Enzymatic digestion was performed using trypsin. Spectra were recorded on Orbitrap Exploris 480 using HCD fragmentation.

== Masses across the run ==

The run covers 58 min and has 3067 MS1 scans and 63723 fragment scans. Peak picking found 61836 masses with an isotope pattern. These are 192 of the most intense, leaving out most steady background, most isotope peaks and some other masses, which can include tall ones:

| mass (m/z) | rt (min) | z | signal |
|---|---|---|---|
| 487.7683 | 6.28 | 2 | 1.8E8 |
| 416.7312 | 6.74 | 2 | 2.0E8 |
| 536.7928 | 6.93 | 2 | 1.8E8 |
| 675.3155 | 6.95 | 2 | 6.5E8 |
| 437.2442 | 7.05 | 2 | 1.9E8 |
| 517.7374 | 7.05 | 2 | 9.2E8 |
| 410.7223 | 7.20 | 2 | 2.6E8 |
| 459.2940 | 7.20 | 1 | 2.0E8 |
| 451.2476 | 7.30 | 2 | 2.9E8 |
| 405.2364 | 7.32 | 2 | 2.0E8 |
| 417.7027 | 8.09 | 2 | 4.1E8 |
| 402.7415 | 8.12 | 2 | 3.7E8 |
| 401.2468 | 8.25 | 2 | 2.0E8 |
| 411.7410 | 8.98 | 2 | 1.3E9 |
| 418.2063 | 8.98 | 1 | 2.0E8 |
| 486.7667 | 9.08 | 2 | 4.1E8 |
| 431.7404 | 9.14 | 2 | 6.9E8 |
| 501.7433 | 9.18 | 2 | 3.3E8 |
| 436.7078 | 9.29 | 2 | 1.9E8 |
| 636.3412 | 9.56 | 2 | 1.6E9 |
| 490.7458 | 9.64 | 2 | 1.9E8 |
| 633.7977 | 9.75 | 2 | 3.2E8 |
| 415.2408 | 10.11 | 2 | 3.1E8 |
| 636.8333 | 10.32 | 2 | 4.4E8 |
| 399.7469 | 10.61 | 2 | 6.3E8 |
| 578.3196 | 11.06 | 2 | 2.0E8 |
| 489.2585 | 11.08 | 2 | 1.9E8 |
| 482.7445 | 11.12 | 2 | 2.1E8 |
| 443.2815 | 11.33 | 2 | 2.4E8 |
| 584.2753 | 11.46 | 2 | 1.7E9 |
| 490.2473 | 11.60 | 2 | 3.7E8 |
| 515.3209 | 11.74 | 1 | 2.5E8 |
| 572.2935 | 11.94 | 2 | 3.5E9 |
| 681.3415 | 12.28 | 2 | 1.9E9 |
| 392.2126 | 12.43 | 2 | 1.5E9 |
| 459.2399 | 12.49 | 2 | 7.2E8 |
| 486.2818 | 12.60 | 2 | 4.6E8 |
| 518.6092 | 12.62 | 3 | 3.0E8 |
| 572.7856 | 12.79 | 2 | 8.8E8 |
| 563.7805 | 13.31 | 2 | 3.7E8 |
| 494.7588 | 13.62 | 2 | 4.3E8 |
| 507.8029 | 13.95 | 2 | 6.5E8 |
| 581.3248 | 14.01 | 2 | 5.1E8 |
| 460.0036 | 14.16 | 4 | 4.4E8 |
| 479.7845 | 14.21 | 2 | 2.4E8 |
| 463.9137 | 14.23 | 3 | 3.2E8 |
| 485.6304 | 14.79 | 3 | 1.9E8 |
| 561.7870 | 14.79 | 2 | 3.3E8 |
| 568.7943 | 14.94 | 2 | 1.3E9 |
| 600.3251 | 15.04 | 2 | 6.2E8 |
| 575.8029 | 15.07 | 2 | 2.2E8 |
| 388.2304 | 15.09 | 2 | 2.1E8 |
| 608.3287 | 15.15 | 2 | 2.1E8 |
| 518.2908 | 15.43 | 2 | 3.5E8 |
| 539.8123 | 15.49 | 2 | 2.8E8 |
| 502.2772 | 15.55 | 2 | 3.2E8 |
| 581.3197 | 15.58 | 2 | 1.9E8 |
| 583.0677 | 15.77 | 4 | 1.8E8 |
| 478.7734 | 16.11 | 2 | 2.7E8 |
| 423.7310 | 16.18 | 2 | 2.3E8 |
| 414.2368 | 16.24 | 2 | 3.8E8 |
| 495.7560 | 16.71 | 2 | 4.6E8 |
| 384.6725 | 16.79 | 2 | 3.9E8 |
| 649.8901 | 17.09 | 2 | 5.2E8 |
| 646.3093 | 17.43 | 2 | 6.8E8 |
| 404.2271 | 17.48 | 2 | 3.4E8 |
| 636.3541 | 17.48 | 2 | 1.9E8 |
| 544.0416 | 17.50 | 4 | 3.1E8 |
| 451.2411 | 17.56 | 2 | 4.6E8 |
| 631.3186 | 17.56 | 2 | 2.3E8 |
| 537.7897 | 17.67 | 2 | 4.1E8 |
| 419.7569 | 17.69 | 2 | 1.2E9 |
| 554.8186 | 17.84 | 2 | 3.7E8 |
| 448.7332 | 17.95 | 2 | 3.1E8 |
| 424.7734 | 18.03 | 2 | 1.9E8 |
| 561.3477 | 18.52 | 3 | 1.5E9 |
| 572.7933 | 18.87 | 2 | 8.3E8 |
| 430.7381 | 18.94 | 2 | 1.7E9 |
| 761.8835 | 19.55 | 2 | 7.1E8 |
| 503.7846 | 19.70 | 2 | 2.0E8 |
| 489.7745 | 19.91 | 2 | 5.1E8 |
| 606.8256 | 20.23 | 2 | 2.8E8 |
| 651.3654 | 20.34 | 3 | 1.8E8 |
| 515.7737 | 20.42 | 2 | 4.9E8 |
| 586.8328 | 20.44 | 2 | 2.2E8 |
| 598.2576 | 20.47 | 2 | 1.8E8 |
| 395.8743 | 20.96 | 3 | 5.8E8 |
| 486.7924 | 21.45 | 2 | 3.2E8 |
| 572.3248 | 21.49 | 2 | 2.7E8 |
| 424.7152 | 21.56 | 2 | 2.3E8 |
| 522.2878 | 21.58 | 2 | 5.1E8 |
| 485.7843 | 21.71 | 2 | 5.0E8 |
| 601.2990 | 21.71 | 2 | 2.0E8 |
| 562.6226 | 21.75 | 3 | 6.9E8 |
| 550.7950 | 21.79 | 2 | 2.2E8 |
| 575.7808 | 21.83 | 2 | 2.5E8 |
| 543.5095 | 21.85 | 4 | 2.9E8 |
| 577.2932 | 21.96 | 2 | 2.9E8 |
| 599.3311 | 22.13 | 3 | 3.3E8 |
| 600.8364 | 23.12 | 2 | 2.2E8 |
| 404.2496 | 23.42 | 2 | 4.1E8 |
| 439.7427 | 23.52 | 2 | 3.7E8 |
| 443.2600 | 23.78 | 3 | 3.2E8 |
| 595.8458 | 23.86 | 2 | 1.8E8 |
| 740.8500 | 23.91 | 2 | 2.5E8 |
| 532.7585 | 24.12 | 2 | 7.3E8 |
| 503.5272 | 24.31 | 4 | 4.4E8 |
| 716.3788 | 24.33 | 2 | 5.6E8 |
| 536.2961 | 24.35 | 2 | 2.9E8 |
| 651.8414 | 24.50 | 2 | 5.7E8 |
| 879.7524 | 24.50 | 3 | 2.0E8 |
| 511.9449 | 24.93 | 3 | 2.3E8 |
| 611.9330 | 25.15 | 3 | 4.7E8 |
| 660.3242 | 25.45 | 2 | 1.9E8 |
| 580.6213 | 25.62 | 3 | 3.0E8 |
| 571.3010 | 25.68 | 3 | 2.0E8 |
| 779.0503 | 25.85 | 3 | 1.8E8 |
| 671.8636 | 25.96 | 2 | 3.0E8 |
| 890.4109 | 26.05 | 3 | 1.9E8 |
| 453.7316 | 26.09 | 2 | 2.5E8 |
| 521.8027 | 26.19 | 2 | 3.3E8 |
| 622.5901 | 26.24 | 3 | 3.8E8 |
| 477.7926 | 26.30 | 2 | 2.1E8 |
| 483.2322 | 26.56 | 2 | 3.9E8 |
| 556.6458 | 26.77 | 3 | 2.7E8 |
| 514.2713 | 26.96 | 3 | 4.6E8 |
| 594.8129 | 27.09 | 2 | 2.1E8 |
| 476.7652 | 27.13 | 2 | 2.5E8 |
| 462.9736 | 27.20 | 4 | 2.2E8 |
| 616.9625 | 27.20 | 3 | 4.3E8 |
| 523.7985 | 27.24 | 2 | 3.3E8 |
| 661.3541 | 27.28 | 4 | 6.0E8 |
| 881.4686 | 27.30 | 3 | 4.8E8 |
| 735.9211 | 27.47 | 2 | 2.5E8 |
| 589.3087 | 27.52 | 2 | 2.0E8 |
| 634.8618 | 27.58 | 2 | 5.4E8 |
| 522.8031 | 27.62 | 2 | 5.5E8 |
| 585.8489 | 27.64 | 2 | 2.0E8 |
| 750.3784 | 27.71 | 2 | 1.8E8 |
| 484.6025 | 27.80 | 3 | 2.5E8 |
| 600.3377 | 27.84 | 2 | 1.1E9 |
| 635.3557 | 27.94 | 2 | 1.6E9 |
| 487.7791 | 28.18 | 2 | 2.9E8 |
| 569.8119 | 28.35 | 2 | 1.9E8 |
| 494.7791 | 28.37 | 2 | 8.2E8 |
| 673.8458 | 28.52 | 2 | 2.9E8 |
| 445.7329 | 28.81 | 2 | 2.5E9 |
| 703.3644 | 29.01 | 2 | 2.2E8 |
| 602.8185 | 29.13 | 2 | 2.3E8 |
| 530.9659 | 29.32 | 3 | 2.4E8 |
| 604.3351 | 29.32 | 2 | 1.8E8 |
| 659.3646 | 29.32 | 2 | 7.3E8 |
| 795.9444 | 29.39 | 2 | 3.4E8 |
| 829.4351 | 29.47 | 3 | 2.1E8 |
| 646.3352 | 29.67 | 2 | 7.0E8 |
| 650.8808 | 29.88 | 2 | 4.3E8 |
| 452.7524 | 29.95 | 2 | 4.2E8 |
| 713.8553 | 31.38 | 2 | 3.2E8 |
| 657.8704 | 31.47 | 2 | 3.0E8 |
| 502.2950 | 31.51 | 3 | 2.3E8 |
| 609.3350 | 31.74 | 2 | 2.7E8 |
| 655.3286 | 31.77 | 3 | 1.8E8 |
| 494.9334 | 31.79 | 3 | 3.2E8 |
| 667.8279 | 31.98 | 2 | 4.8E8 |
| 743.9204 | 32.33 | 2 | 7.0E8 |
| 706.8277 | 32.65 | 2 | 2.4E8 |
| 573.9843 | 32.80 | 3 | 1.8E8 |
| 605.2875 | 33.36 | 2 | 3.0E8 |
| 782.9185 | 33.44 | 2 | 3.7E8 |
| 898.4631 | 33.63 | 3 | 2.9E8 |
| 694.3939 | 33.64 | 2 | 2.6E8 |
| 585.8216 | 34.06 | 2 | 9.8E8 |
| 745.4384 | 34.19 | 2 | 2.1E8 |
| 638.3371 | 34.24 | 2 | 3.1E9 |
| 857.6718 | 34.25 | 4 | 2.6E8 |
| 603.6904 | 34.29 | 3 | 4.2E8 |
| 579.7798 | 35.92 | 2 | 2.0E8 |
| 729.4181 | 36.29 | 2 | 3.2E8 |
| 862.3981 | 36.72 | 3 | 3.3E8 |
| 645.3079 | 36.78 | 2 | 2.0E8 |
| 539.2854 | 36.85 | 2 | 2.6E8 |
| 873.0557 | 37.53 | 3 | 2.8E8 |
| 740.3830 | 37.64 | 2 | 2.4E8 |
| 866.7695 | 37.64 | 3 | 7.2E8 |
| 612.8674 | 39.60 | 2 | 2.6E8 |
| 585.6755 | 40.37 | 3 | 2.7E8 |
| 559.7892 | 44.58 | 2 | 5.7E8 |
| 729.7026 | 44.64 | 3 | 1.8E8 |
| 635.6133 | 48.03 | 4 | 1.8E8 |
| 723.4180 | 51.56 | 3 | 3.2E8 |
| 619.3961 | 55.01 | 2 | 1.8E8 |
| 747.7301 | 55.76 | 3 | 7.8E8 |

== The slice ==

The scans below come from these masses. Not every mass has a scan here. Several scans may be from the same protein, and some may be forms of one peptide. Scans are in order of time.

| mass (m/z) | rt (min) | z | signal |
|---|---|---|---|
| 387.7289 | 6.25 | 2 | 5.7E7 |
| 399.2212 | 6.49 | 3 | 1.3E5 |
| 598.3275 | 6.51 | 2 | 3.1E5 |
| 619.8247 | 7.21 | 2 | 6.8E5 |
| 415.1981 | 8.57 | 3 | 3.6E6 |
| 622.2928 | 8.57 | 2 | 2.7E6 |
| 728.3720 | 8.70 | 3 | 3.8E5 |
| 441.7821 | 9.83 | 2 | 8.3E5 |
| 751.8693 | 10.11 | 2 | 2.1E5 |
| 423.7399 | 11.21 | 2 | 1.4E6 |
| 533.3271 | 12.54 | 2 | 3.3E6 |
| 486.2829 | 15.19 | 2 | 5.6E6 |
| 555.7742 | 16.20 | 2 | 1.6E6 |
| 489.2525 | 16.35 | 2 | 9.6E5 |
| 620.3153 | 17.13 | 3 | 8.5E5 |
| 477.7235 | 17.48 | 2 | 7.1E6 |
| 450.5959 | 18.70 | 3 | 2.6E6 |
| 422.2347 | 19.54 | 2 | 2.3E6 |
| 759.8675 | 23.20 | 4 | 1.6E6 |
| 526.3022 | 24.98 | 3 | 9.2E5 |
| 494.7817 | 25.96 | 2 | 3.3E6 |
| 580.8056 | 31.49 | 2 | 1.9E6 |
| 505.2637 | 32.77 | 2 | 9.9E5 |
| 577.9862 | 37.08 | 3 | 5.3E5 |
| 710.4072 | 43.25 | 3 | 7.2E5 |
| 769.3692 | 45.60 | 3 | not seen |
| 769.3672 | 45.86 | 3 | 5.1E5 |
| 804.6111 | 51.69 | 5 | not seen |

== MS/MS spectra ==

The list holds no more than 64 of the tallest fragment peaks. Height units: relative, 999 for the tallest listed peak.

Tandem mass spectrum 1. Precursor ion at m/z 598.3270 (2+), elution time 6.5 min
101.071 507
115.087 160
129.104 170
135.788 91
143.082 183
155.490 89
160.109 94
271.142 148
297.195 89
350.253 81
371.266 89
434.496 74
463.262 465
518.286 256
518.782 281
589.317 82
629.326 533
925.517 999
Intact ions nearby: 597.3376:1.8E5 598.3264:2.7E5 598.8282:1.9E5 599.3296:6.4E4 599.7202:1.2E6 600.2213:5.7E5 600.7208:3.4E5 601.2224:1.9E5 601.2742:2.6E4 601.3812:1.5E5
Peak labels: y6 = 629.326, y9 = 925.517, y9++ = 463.262, b2 = 143.082, b3 = 271.142, y1-H2O = 129.104, y10-H2O++ = 518.286, y10-NH3++ = 518.782, a2 = 115.087, precursor-H2O++ = 589.317, int PAK = 297.195, immonium Q = 101.071
Hits:
1. AAQPAKPGEQAK 0.90

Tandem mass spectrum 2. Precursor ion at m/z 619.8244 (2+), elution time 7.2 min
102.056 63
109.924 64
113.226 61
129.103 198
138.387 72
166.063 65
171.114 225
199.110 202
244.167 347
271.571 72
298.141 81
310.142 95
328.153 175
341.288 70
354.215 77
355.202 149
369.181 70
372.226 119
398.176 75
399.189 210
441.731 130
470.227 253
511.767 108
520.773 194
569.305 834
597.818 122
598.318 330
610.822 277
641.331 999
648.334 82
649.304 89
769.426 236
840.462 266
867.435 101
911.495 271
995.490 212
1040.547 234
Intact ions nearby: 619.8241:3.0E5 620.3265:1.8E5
Peak labels: y2 = 244.167, y3 = 372.226, y6 = 641.331, y7 = 769.426, y8 = 840.462, y9 = 911.495, y10 = 1040.547, y10++ = 520.773, y11++ = 569.305, b2 = 199.110, b3 = 328.153, b4 = 399.189, b5 = 470.227, b6 = 598.318, b9 = 867.435, b10 = 995.490, y1-H2O = 129.103, y3-H2O = 354.215, y3-NH3 = 355.202, y10-H2O++ = 511.767, b3-H2O = 310.142, a2 = 171.114, precursor-H2O++ = 610.822, int PEA = 298.141, int PEAA = 369.181, immonium E = 102.056
Hits:
1. TPEAAKPGDQPK 0.99

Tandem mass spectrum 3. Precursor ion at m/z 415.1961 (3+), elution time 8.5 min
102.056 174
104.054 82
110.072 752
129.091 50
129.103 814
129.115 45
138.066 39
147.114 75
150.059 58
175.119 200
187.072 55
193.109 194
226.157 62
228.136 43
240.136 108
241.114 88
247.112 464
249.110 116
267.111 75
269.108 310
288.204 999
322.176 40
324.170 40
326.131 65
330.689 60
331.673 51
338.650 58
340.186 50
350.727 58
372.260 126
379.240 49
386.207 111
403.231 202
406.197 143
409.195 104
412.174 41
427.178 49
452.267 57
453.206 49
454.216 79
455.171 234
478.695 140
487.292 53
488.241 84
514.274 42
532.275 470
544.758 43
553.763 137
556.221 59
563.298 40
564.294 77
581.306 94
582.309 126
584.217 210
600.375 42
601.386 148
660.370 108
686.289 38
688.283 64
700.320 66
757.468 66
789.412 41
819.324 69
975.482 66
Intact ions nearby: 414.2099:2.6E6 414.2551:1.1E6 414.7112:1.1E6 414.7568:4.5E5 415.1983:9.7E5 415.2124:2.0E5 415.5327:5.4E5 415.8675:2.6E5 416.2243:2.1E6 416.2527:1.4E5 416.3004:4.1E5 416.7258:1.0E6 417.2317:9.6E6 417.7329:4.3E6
Peak labels: y1 = 175.119, y2 = 288.204, y3 = 403.231, y4 = 532.275, y5 = 660.370, y5++ = 330.689, y6 = 789.412, y8 = 975.482, y8++ = 488.241, y9++ = 553.763, b2 = 269.108, b3 = 326.131, b4 = 455.171, b5 = 584.217, b8++ = 478.695, y3-NH3 = 386.207, y5-NH3++ = 322.176, y9-H2O++ = 544.758, b7-H2O++ = 412.174, a2 = 241.114, a4 = 427.178, a5 = 556.221, precursor-H2O+++ = 409.195, int GE = 187.072, immonium E = 102.056, immonium M = 104.054, immonium H = 110.072, immonium R = 129.115
Hits:
1. HMGEEKEDIR 0.90
Probably co-isolated: AGVIDPKK [z=2] - y1 = 147.114, b3 = 228.136, y3 = 372.260, y4 = 487.292, y5 = 600.375

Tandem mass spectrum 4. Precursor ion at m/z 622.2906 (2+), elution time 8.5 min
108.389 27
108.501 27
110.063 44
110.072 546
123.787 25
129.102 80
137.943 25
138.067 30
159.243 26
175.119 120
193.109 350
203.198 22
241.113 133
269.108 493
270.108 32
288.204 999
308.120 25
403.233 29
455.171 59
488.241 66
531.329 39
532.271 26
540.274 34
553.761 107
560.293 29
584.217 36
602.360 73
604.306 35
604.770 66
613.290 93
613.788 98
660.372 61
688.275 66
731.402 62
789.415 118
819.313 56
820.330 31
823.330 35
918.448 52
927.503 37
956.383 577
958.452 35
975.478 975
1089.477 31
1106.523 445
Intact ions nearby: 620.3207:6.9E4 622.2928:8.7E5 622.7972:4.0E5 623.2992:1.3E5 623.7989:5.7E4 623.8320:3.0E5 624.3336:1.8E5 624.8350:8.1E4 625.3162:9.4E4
Same neutral mass as scan 3, at another charge and at about the same time. Shared peaks include scan 3's y2, y3, y4, y5, y6, y8, y8++ and y9++.
Peak labels: y1 = 175.119, y2 = 288.204, y3 = 403.233, y4 = 532.271, y5 = 660.372, y6 = 789.415, y7 = 918.448, y8 = 975.478, y8++ = 488.241, y9 = 1106.523, y9++ = 553.761, b2 = 269.108, b4 = 455.171, b5 = 584.217, b8 = 956.383, y8-NH3 = 958.452, b3-H2O = 308.120, a2 = 241.113, precursor-H2O++ = 613.290, precursor-NH3++ = 613.788, immonium H = 110.072
Hits:
1. HMGEEKEDIR 0.90

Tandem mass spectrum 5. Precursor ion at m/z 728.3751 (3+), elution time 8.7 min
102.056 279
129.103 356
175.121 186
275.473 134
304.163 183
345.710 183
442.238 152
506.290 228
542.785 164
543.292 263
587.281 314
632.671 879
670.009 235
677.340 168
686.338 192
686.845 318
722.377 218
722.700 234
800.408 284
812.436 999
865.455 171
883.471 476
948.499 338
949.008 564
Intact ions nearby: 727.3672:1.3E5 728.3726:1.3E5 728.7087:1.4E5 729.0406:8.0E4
Peak labels: y1 = 175.121, y2 = 304.163, y5 = 587.281, y7 = 812.436, y8 = 883.471, y8++ = 442.238, y9++ = 506.290, y15++ = 800.408, y18++ = 948.499, y18+++ = 632.671, b14++ = 686.338, y8-H2O = 865.455, b14-H2O++ = 677.340, precursor-H2O+++ = 722.377, precursor-NH3+++ = 722.700, immonium E = 102.056, b14++ isotope = 686.845, y18++ isotope = 949.008
Hits:
1. GTEPAKTDATAEKAPKPGEER 0.90

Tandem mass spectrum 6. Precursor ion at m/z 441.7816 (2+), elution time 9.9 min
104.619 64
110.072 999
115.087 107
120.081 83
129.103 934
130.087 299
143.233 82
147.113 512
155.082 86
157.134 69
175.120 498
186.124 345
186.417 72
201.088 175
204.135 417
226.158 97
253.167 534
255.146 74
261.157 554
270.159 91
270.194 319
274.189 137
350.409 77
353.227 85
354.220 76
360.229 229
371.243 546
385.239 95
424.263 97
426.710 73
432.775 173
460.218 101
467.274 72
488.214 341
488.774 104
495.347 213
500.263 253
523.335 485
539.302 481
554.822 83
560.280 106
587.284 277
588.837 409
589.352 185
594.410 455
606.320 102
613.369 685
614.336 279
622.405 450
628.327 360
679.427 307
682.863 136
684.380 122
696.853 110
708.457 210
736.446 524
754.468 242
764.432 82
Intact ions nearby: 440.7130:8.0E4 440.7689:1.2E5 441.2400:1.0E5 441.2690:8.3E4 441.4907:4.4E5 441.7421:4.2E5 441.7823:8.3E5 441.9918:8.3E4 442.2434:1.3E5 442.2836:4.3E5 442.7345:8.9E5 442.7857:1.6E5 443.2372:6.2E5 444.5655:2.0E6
Peak labels: y1 = 147.113, y2 = 204.135, y3 = 261.157, y4 = 360.229, y7 = 613.369, y8++ = 385.239, b2 = 270.194, b5 = 523.335, b6 = 622.405, b7 = 679.427, b8 = 736.446, y1-H2O = 129.103, y1-NH3 = 130.087, y2-H2O = 186.124, b2-NH3 = 253.167, a6 = 594.410, a8 = 708.457, precursor-H2O++ = 432.775
Hits:
1. LRPGVVGGK 0.99

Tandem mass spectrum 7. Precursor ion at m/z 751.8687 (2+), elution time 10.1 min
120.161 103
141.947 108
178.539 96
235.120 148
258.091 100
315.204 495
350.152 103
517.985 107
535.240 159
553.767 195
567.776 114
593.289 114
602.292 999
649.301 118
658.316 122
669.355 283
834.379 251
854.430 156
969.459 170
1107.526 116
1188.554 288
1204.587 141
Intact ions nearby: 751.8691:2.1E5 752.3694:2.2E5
Peak labels: y3 = 315.204, y6 = 669.355, y8 = 854.430, y9 = 969.459, y10++ = 553.767, y11++ = 602.292, b6 = 649.301, b8 = 834.379, y11-H2O++ = 593.289, int PH = 235.120
Hits:
1. LGEPHDGQPQEPAK 0.90

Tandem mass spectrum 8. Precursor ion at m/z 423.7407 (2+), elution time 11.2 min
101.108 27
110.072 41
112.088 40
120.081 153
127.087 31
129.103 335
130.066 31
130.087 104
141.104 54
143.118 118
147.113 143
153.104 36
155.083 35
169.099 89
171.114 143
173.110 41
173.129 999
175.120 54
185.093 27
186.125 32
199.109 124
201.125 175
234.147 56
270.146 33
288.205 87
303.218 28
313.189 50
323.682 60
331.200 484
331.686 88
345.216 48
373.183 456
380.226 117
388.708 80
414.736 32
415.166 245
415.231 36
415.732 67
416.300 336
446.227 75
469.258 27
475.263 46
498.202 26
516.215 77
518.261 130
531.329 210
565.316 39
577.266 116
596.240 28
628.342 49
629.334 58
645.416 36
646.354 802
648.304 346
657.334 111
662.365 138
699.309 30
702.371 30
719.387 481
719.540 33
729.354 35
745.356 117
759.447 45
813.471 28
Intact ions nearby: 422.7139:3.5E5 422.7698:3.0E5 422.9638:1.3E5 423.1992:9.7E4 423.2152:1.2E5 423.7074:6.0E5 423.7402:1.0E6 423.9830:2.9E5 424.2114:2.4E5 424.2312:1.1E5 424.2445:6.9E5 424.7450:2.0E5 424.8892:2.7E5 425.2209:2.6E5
Peak labels: y1 = 147.113, y2 = 303.218, y3 = 416.300, y4 = 531.329, y5 = 646.354, y5++ = 323.682, y6 = 759.447, y6++ = 380.226, b2 = 201.125, y1-H2O = 129.103, y1-NH3 = 130.087, y5-H2O = 628.342, y5-NH3 = 629.334, a2 = 173.129, precursor-H2O++ = 414.736, precursor-NH3++ = 415.231, immonium K = 101.108, immonium R-NH3 = 112.088
Hits:
1. SLDDIRK 0.95

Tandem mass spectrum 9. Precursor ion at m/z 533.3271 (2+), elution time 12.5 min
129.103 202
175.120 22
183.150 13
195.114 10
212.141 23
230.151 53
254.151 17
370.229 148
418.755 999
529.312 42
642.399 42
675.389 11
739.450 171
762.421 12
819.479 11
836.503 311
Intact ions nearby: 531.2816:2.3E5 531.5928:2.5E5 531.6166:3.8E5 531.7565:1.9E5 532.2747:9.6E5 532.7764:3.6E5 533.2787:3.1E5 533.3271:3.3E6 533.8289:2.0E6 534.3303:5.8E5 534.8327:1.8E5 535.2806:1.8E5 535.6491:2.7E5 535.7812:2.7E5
Peak labels: y1 = 175.120, y5 = 529.312, y6 = 642.399, y7 = 739.450, y7++ = 370.229, y8 = 836.503, y8++ = 418.755, b2 = 230.151, y8-NH3 = 819.479, b2-H2O = 212.141, int PP = 195.114
Hits:
1. TKPPLGTPVR 0.99

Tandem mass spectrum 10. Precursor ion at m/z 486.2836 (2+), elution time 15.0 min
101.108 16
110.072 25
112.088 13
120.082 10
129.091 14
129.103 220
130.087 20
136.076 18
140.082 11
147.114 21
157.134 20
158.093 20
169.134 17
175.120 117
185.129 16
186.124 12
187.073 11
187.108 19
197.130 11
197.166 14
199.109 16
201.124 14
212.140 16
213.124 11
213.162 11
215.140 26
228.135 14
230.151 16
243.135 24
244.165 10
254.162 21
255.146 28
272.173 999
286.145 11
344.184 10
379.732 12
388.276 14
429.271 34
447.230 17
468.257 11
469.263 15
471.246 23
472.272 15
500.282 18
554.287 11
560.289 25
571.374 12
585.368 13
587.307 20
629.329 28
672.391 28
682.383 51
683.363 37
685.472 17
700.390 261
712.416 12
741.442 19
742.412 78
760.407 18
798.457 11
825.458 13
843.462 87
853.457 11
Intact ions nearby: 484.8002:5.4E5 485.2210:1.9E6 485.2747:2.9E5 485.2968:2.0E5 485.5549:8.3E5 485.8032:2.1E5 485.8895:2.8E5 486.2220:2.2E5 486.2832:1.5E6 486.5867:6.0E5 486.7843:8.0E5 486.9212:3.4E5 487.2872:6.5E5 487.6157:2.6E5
Peak labels: y1 = 175.120, y2 = 272.173, y4 = 500.282, y5 = 629.329, y6 = 742.412, y7 = 843.462, b2 = 230.151, b5 = 585.368, b6 = 700.390, y1-NH3 = 158.093, y2-H2O = 254.162, y2-NH3 = 255.146, y7-H2O = 825.458, b2-H2O = 212.140, b2-NH3 = 213.124, b6-H2O = 682.383, b6-NH3 = 683.363, a1 = 101.108, a6 = 672.391, int TL-H2O = 197.130, int TL = 215.140, int LE = 243.135, int TLE = 344.184, int LELD = 471.246, immonium R-NH3 = 112.088
Hits:
1. KTLELDPR 0.99

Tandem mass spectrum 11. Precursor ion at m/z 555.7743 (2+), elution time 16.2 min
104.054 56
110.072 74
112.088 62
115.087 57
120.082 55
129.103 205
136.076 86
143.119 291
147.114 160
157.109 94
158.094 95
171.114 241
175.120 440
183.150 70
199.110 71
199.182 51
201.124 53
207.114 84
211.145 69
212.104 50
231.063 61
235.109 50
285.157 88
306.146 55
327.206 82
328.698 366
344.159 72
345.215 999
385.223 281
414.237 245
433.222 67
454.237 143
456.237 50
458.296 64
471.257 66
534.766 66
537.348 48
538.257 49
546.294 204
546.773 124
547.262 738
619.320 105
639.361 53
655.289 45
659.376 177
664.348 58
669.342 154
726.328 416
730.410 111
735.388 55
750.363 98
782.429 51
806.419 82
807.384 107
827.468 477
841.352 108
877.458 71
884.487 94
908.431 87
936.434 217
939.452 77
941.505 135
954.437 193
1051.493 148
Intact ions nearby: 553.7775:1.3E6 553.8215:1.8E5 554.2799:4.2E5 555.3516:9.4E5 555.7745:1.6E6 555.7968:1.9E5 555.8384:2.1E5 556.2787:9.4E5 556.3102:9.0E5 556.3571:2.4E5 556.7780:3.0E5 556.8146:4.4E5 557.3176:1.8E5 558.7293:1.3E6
Peak labels: y1 = 175.120, y5 = 655.289, y6 = 726.328, y7 = 841.352, y8 = 954.437, b3 = 385.223, b5 = 619.320, b6 = 750.363, b7 = 807.384, b8 = 936.434, y1-H2O = 157.109, y1-NH3 = 158.094, y3-NH3 = 344.159, a8 = 908.431, precursor-H2O++ = 546.773, precursor-NH3++ = 547.262, immonium M = 104.054, immonium R-NH3 = 112.088, immonium Y = 136.076
Hits:
1. RLDAYMGER 0.99

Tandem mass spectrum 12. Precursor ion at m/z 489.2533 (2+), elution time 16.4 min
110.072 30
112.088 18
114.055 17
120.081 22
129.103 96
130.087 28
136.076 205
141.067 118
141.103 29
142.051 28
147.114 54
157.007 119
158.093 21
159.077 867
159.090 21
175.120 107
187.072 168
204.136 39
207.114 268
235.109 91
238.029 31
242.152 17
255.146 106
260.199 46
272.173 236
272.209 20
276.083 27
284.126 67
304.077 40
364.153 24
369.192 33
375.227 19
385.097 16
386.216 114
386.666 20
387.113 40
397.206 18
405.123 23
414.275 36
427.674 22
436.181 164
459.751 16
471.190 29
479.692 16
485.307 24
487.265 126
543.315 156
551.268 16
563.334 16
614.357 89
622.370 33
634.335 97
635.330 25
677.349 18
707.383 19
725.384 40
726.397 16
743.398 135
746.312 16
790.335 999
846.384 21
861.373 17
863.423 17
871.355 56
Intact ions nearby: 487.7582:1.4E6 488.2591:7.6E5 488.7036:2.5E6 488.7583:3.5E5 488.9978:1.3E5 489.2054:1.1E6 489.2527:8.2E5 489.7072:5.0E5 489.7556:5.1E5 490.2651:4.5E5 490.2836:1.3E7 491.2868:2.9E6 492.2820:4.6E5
Peak labels: y1 = 147.114, y2 = 260.199, y3 = 375.227, y5 = 543.315, y6 = 614.357, y7 = 743.398, b2 = 235.109, b3 = 364.153, y1-H2O = 129.103, y1-NH3 = 130.087, y7-H2O = 725.384, a2 = 207.114, int PAD = 284.126, immonium Y = 136.076
Hits:
1. AYEAPADLK 0.99

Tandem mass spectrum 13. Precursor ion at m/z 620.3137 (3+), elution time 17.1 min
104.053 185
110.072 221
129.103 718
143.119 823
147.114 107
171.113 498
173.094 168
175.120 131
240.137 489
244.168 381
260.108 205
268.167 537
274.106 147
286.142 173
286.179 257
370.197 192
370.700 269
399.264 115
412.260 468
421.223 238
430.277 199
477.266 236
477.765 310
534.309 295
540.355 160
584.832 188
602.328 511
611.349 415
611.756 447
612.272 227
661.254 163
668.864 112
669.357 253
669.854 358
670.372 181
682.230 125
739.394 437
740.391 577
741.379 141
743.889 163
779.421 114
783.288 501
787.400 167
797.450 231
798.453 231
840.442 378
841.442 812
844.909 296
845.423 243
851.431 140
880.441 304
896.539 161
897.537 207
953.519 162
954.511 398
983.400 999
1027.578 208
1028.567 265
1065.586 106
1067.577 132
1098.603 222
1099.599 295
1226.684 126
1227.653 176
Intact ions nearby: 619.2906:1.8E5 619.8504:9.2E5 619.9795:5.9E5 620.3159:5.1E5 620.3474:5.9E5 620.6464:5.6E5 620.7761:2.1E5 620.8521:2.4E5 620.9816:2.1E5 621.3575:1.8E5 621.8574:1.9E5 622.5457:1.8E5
Peak labels: y1 = 147.114, y2 = 244.168, y4 = 412.260, y5 = 540.355, y7 = 797.450, y8 = 896.539, y9 = 1027.578, y10 = 1098.603, y11 = 1227.653, y13++ = 743.889, y14++ = 787.400, y15++ = 844.909, y16++ = 880.441, b2 = 171.113, b3 = 286.142, y1-H2O = 129.103, y12-H2O++ = 669.357, y12-NH3++ = 669.854, a2 = 143.119, int ADS = 274.106, immonium M = 104.053, y7 isotope = 798.453, y10 isotope = 1099.599
Hits:
1. VADSMQQ[+0.9840]AMVQEKPAPK 0.75
2. VADSMQ[+0.9840]QAMVQEKPAPK 0.15
Positional isomers that this scan does not fully resolve.

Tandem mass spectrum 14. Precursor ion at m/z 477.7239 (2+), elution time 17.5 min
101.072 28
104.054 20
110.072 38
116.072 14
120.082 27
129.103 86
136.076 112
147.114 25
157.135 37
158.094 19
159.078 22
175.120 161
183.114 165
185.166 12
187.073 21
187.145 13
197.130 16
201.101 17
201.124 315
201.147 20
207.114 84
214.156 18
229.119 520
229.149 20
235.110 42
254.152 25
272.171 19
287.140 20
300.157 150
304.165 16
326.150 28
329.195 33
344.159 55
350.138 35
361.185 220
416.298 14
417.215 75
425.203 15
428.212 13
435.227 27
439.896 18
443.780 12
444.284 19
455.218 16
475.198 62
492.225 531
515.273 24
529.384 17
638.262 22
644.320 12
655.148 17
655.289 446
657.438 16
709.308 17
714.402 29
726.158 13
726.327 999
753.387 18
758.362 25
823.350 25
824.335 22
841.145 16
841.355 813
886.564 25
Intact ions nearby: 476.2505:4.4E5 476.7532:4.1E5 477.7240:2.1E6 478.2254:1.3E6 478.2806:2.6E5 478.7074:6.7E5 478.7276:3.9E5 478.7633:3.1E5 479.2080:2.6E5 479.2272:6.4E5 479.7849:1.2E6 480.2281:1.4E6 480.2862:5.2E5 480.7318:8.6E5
Relative to scan 11, the neutral mass is about 156.10 Da lighter. The peaks in common include scan 11's y1, y5, y6 and y7. Shifted by that mass: that scan's b3 to 229.119 (b2 here).
Peak labels: y1 = 175.120, y2 = 304.165, y3 = 361.185, y4 = 492.225, y5 = 655.289, y6 = 726.327, y7 = 841.355, b2 = 229.119, b3 = 300.157, y1-NH3 = 158.094, y3-NH3 = 344.159, y4-NH3 = 475.198, y5-NH3 = 638.262, y7-H2O = 823.350, y7-NH3 = 824.335, a2 = 201.124, int DA-CO = 159.078, int DA = 187.073, int AY-CO = 207.114, int AY = 235.110, int DAY = 350.138, immonium M = 104.054, immonium Y = 136.076
Hits:
1. LDAYMGER 0.99

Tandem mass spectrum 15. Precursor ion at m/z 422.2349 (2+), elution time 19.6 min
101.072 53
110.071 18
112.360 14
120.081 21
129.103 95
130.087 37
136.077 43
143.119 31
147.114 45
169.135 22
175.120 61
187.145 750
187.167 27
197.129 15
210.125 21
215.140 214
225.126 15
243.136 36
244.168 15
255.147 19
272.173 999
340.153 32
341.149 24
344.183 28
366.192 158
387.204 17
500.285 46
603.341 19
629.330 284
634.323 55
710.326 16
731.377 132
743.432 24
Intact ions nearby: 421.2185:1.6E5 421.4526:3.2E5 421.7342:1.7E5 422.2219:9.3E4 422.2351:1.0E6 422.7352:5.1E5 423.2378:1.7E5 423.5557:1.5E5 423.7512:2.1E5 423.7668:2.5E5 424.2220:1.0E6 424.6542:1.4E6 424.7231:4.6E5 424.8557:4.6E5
Against scan 10, this peptide measures about 128.10 Da lighter. The peaks in common include scan 10's y1, y2, y4 and y5.
Peak labels: y1 = 175.120, y2 = 272.173, y3 = 387.204, y4 = 500.285, y5 = 629.330, b2 = 215.140, b3 = 344.183, y2-NH3 = 255.147, b2-H2O = 197.129, a2 = 187.145, int LE-H2O = 225.126, int LE = 243.136
Hits:
1. TLELDPR 0.99

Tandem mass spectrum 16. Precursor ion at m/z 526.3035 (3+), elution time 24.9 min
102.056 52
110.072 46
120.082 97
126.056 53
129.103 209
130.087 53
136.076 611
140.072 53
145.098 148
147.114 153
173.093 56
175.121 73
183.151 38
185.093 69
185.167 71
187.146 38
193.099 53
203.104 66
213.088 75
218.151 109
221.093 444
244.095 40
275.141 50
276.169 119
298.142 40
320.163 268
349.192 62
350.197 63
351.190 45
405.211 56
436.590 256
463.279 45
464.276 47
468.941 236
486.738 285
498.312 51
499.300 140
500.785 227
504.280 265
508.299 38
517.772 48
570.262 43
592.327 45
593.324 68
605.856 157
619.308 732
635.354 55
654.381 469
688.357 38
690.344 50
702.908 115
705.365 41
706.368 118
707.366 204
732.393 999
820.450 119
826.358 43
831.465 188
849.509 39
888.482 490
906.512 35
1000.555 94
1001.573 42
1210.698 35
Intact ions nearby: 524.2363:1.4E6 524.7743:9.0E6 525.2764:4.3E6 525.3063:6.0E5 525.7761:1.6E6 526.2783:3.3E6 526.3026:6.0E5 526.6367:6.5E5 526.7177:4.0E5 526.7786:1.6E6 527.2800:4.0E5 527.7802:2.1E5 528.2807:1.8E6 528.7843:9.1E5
Peak labels: y1 = 175.121, y4 = 499.300, y8 = 1000.555, y8++ = 500.785, y10 = 1210.698, y10++ = 605.856, y11++ = 654.381, y11+++ = 436.590, y12++ = 702.908, y12+++ = 468.941, b2 = 173.093, b4-H2O = 349.192, a2 = 145.098, immonium E = 102.056, immonium F = 120.082
Hits:
1. TAPPPLPFEKPQVR 0.90
Probably co-isolated: YGVLDVETR [z=2] - b2 = 221.093, y2 = 276.169, b3 = 320.163, y3 = 405.211, y4 = 504.280, y5 = 619.308, y6 = 732.393, y7 = 831.465, y8 = 888.482

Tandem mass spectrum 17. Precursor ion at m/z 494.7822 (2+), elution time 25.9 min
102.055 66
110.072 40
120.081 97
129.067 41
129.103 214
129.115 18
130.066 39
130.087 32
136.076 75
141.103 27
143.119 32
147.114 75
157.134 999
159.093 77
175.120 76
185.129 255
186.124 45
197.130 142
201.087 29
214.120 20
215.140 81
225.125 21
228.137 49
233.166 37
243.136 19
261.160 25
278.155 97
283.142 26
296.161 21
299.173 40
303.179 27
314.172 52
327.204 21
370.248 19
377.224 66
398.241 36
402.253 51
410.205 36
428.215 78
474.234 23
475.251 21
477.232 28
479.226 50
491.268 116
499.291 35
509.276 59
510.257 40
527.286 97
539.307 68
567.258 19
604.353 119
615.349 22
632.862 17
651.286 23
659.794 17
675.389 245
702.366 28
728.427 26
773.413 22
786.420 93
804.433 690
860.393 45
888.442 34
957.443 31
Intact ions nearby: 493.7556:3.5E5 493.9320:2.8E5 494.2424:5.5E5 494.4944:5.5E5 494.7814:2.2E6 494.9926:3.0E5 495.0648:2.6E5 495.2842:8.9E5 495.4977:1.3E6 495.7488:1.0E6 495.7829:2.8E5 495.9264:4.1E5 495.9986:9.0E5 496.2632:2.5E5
Peak labels: y1 = 147.114, y2 = 278.155, y3 = 377.224, y4 = 491.268, y5 = 604.353, y6 = 675.389, y7 = 804.433, b2 = 185.129, b3 = 314.172, y1-H2O = 129.103, y1-NH3 = 130.087, y7-H2O = 786.420, b3-H2O = 296.161, a2 = 157.134, int NV-CO = 186.124, int EA = 201.087, int NV = 214.120, int IE-CO = 215.140, int IE-H2O = 225.125, int LN = 228.137, int IE = 243.136, int ALN = 299.173, int LNV = 327.204, int ALNV = 398.241, int EALN = 428.215, immonium E = 102.055
Hits:
1. AIEALNVMK 0.99

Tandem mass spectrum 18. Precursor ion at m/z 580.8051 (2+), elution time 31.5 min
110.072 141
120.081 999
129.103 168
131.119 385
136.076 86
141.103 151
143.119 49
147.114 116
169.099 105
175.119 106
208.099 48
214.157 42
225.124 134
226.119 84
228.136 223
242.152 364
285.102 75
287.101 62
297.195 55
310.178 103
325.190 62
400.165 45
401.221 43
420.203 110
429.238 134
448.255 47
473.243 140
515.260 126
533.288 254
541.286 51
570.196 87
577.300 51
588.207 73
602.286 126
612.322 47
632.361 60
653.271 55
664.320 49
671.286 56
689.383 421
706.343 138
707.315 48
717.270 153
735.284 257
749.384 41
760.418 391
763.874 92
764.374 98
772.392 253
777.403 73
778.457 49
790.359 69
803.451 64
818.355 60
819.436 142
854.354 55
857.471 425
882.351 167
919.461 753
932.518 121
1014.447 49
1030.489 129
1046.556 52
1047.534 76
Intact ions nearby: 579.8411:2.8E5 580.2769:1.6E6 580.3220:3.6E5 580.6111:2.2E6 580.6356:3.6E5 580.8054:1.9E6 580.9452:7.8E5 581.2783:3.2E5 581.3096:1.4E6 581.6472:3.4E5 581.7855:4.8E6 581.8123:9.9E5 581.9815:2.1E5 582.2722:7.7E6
Peak labels: y1 = 147.114, y2 = 310.178, y3 = 473.243, y4 = 602.286, y6 = 772.392, y7 = 919.461, b2 = 242.152, y1-H2O = 129.103, y8-NH3 = 1030.489, y8-H2O++ = 515.260, b2-NH3 = 225.124, a2 = 214.157, immonium F = 120.081, immonium Y = 136.076
Hits:
1. LQFGIEYYK 0.99
Probably co-isolated: HM[+15.9949]ESSFFPAGVIMNR [z=3] - y1 = 175.119, b2 = 285.102, y3 = 420.203, y4 = 533.288, y5 = 632.361, y6 = 689.383, b6 = 735.284, y7 = 760.418, y8 = 857.471, b7 = 882.351

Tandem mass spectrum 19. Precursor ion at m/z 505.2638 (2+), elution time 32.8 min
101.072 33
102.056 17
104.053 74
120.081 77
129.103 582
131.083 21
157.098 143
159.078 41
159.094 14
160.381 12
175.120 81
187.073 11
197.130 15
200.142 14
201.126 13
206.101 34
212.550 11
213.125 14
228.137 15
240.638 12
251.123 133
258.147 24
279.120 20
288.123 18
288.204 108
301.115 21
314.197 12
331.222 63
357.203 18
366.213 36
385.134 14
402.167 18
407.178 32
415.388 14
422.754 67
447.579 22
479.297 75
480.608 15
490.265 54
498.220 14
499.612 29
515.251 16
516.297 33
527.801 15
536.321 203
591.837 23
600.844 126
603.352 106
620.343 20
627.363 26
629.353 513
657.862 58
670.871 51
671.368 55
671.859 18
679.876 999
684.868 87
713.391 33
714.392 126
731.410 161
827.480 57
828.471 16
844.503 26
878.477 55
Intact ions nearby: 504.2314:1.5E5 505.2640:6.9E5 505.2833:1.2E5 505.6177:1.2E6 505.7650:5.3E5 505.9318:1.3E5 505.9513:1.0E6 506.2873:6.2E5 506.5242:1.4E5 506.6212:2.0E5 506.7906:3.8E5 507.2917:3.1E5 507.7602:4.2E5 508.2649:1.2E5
Peak labels: y1 = 175.120, y2 = 288.204, y4 = 490.265, y5 = 603.352, y6 = 731.410, y6++ = 366.213, y7 = 878.477, b2 = 279.120, b3 = 407.178, y6-H2O = 713.391, y6-NH3 = 714.392, y6-H2O++ = 357.203, a2 = 251.123, immonium Q = 101.072, immonium M = 104.053, immonium F = 120.081
Hits:
1. MFQLSDLR 0.99

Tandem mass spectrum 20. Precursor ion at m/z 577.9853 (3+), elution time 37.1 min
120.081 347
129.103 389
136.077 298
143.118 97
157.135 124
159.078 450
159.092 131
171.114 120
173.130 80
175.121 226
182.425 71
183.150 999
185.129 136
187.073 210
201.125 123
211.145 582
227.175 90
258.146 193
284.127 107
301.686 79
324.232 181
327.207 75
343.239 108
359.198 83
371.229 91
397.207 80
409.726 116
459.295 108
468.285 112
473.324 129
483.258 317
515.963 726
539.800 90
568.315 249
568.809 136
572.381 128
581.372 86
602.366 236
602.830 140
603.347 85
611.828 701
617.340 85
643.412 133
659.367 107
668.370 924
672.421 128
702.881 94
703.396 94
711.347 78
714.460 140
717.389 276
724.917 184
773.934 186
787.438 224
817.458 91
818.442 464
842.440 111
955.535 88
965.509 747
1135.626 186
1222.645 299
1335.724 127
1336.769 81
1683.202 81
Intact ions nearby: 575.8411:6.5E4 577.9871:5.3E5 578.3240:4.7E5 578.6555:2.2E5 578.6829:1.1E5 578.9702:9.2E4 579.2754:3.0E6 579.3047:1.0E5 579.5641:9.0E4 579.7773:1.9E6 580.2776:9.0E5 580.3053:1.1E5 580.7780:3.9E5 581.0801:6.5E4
Peak labels: y1 = 175.121, y4 = 473.324, y5 = 602.366, y5++ = 301.686, y6 = 717.389, y6++ = 359.198, y7 = 818.442, y7++ = 409.726, y8 = 965.509, y8++ = 483.258, y9++ = 539.800, y10 = 1135.626, y10++ = 568.315, y11 = 1222.645, y11++ = 611.828, y12 = 1335.724, y12++ = 668.370, y13++ = 724.917, y14+++ = 515.963, b2 = 187.073, b3 = 284.127, b4 = 397.207, y11-H2O++ = 602.830, y12-H2O++ = 659.367, a2 = 159.078, int GI-CO = 143.118, int GI = 171.114, int LS-CO = 173.130, int PI-CO = 183.150, int LS = 201.125, int PI = 211.145, int IL = 227.175, int LSG = 258.146, int PIL = 324.232, int ILSG = 371.229, int PILSG = 468.285, int PILSGI = 581.372, immonium F = 120.081
Hits:
1. DAPILSGIFTDEGLKR 0.99

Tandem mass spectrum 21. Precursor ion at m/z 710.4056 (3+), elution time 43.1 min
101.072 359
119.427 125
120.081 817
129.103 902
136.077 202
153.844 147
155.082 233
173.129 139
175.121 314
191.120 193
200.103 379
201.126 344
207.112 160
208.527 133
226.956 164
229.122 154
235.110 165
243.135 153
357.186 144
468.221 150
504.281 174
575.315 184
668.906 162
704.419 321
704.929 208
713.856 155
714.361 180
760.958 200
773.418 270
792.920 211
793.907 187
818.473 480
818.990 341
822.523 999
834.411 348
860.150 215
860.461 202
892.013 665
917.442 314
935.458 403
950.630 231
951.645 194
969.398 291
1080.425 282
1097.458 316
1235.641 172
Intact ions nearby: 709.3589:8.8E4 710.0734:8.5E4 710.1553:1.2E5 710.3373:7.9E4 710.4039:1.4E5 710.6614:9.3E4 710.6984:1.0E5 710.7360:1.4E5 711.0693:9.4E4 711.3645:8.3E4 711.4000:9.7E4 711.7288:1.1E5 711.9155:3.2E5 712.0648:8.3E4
Peak labels: y1 = 175.121, y8 = 822.523, y9 = 950.630, y13++ = 668.906, y14++ = 704.419, y15++ = 760.958, y16++ = 818.473, y17++ = 892.013, b3 = 200.103, a2 = 101.072, immonium F = 120.081
Hits:
1. GAAFFDLASAEVKPGGIPLLR 0.90

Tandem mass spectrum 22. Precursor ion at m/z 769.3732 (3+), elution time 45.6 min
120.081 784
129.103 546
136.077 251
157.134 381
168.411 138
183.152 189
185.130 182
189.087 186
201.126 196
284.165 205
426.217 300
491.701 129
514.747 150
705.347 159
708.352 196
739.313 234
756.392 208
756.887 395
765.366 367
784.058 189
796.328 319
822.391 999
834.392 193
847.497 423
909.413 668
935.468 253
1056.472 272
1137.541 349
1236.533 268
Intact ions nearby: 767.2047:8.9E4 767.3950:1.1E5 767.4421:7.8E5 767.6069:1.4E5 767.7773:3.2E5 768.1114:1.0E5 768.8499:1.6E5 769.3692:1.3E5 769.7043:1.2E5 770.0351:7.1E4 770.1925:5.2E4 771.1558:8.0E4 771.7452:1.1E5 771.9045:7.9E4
Peak labels: y6 = 708.352, y7 = 765.366, y8 = 822.391, y9 = 935.468, y11 = 1137.541, b8 = 739.313, b9 = 796.328, b10 = 909.413, b11 = 1056.472, y1-H2O = 129.103, int LS = 201.126, immonium F = 120.081
Hits:
1. EGHDGSGVGLFLSDLGGPFGEMK 0.90

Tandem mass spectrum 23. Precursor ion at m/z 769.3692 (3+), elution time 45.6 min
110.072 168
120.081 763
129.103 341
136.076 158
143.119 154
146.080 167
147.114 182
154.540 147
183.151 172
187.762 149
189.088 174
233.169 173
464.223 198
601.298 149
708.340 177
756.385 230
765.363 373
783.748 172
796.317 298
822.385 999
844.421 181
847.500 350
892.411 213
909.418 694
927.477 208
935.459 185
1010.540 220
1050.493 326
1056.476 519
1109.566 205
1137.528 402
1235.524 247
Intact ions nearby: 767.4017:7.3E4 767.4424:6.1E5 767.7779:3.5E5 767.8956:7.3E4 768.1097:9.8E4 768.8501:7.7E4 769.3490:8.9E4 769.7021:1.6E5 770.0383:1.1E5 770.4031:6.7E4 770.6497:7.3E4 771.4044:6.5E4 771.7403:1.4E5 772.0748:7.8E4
The same precursor as scan 22 and at about the same time. Shared peaks include that scan's b9, b10, b11, y6, y7, y8, y9 and y11.
Peak labels: y1 = 147.114, y4 = 464.223, y6 = 708.340, y7 = 765.363, y8 = 822.385, y9 = 935.459, y10 = 1050.493, y11 = 1137.528, b9 = 796.317, b10 = 909.418, b11 = 1056.476, y1-H2O = 129.103, immonium H = 110.072, immonium F = 120.081
Hits:
1. EGHDGSGVGLFLSDLGGPFGEMK 0.99

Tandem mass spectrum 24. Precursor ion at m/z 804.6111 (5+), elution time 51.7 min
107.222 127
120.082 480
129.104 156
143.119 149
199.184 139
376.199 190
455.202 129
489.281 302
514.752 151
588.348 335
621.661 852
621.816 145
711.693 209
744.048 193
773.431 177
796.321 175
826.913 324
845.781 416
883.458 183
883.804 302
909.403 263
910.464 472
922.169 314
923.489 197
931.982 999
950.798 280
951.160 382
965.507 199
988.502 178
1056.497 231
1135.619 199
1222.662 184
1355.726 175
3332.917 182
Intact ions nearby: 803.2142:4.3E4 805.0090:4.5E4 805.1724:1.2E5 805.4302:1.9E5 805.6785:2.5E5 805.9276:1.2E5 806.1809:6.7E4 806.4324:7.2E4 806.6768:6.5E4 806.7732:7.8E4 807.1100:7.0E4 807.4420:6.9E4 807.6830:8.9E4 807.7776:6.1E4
Against scan 20, the neutral mass is about 2287.09 Da heavier. Shared peaks include scan 20's y8, y10 and y11.
Peak labels: y8 = 965.507, y10 = 1135.619, y11 = 1222.662, y14++ = 773.431, y24+++ = 845.781, y25+++ = 883.458, y27+++ = 950.798, y28+++ = 988.502, b9 = 796.321, b10 = 909.403, b10++ = 455.202, immonium F = 120.082
Hits:
1. EGHDGSGVGLFLSDLGGPFGEMKDAPILSGIFTDEGLKR 0.90

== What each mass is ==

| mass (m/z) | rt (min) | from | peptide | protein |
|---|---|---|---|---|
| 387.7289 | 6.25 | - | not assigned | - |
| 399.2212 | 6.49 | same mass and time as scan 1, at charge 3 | AAQPAKPGEQAK | Chemotaxis protein MotB (A0A4P6HS56) |
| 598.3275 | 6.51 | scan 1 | AAQPAKPGEQAK | Chemotaxis protein MotB (A0A4P6HS56) |
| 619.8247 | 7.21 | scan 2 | TPEAAKPGDQPK | Chemotaxis protein MotB (A0A4P6HS56) |
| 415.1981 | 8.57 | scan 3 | HMGEEKEDIR | Glutamate synthase (A0A4P6HPY1) |
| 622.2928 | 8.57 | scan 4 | HMGEEKEDIR | Glutamate synthase (A0A4P6HPY1) |
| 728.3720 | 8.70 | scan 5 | GTEPAKTDATAEKAPKPGEER | Chemotaxis protein MotB (A0A4P6HS56) |
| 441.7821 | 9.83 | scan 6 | LRPGVVGGK | Glutamate synthase (A0A4P6HPY1) |
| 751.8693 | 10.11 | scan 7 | LGEPHDGQPQEPAK | Chemotaxis protein MotB (A0A4P6HS56) |
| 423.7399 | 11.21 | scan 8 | SLDDIRK | Chemotaxis protein MotB (A0A4P6HS56) |
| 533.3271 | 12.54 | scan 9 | TKPPLGTPVR | Glutamate synthase (A0A4P6HPY1) |
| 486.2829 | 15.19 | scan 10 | KTLELDPR | Glutamate synthase (A0A4P6HPY1) |
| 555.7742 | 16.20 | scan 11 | RLDAYMGER | Glutamate synthase (A0A4P6HPY1) |
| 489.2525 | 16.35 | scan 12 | AYEAPADLK | Glutamate synthase (A0A4P6HPY1) |
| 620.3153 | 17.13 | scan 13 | VADSMQQ[+0.9840]AMVQEKPAPK (site uncertain) | Chemotaxis protein MotB (A0A4P6HS56) |
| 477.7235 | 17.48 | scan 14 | LDAYMGER | Glutamate synthase (A0A4P6HPY1) |
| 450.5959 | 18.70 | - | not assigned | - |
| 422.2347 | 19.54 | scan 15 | TLELDPR | Glutamate synthase (A0A4P6HPY1) |
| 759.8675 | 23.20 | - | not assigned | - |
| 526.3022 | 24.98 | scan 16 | TAPPPLPFEKPQVR | Chemotaxis protein MotB (A0A4P6HS56) |
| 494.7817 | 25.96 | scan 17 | AIEALNVMK | Glutamate synthase (A0A4P6HPY1) |
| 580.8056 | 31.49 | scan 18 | LQFGIEYYK | Glutamate synthase (A0A4P6HPY1) |
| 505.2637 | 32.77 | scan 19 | MFQLSDLR | Chemotaxis protein MotB (A0A4P6HS56) |
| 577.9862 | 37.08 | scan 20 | DAPILSGIFTDEGLKR | Glutamate synthase (A0A4P6HPY1) |
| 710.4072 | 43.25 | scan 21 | GAAFFDLASAEVKPGGIPLLR | Chemotaxis protein MotB (A0A4P6HS56) |
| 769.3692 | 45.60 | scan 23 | EGHDGSGVGLFLSDLGGPFGEMK | Glutamate synthase (A0A4P6HPY1) |
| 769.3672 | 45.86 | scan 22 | EGHDGSGVGLFLSDLGGPFGEMK | Glutamate synthase (A0A4P6HPY1) |
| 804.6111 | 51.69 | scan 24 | EGHDGSGVGLFLSDLGGPFGEMKDAPILSGIFTDEGLKR | Glutamate synthase (A0A4P6HPY1) |

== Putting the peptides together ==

- Scans 1, 2, 5, 7, 8, 13, 16, 19 and 21: 9 peptides of Chemotaxis protein MotB (C3Y92_13475, A0A4P6HS56, Solidesulfovibrio carbinolicus). These scans cover residues 1-8, 50-66, 79-92, 123-181, 188-194 and 222-242 of its 337 residues.
- Scans 3, 4, 6, 9, 10, 11, 12, 14, 15, 17, 18, 20, 22, 23 and 24: 13 peptides of Glutamate synthase (C3Y92_19820, A0A4P6HPY1, Solidesulfovibrio carbinolicus). These scans cover residues 18-73, 79-96, 103-111, 131-140, 248-256 and 312-320 of its 376 residues.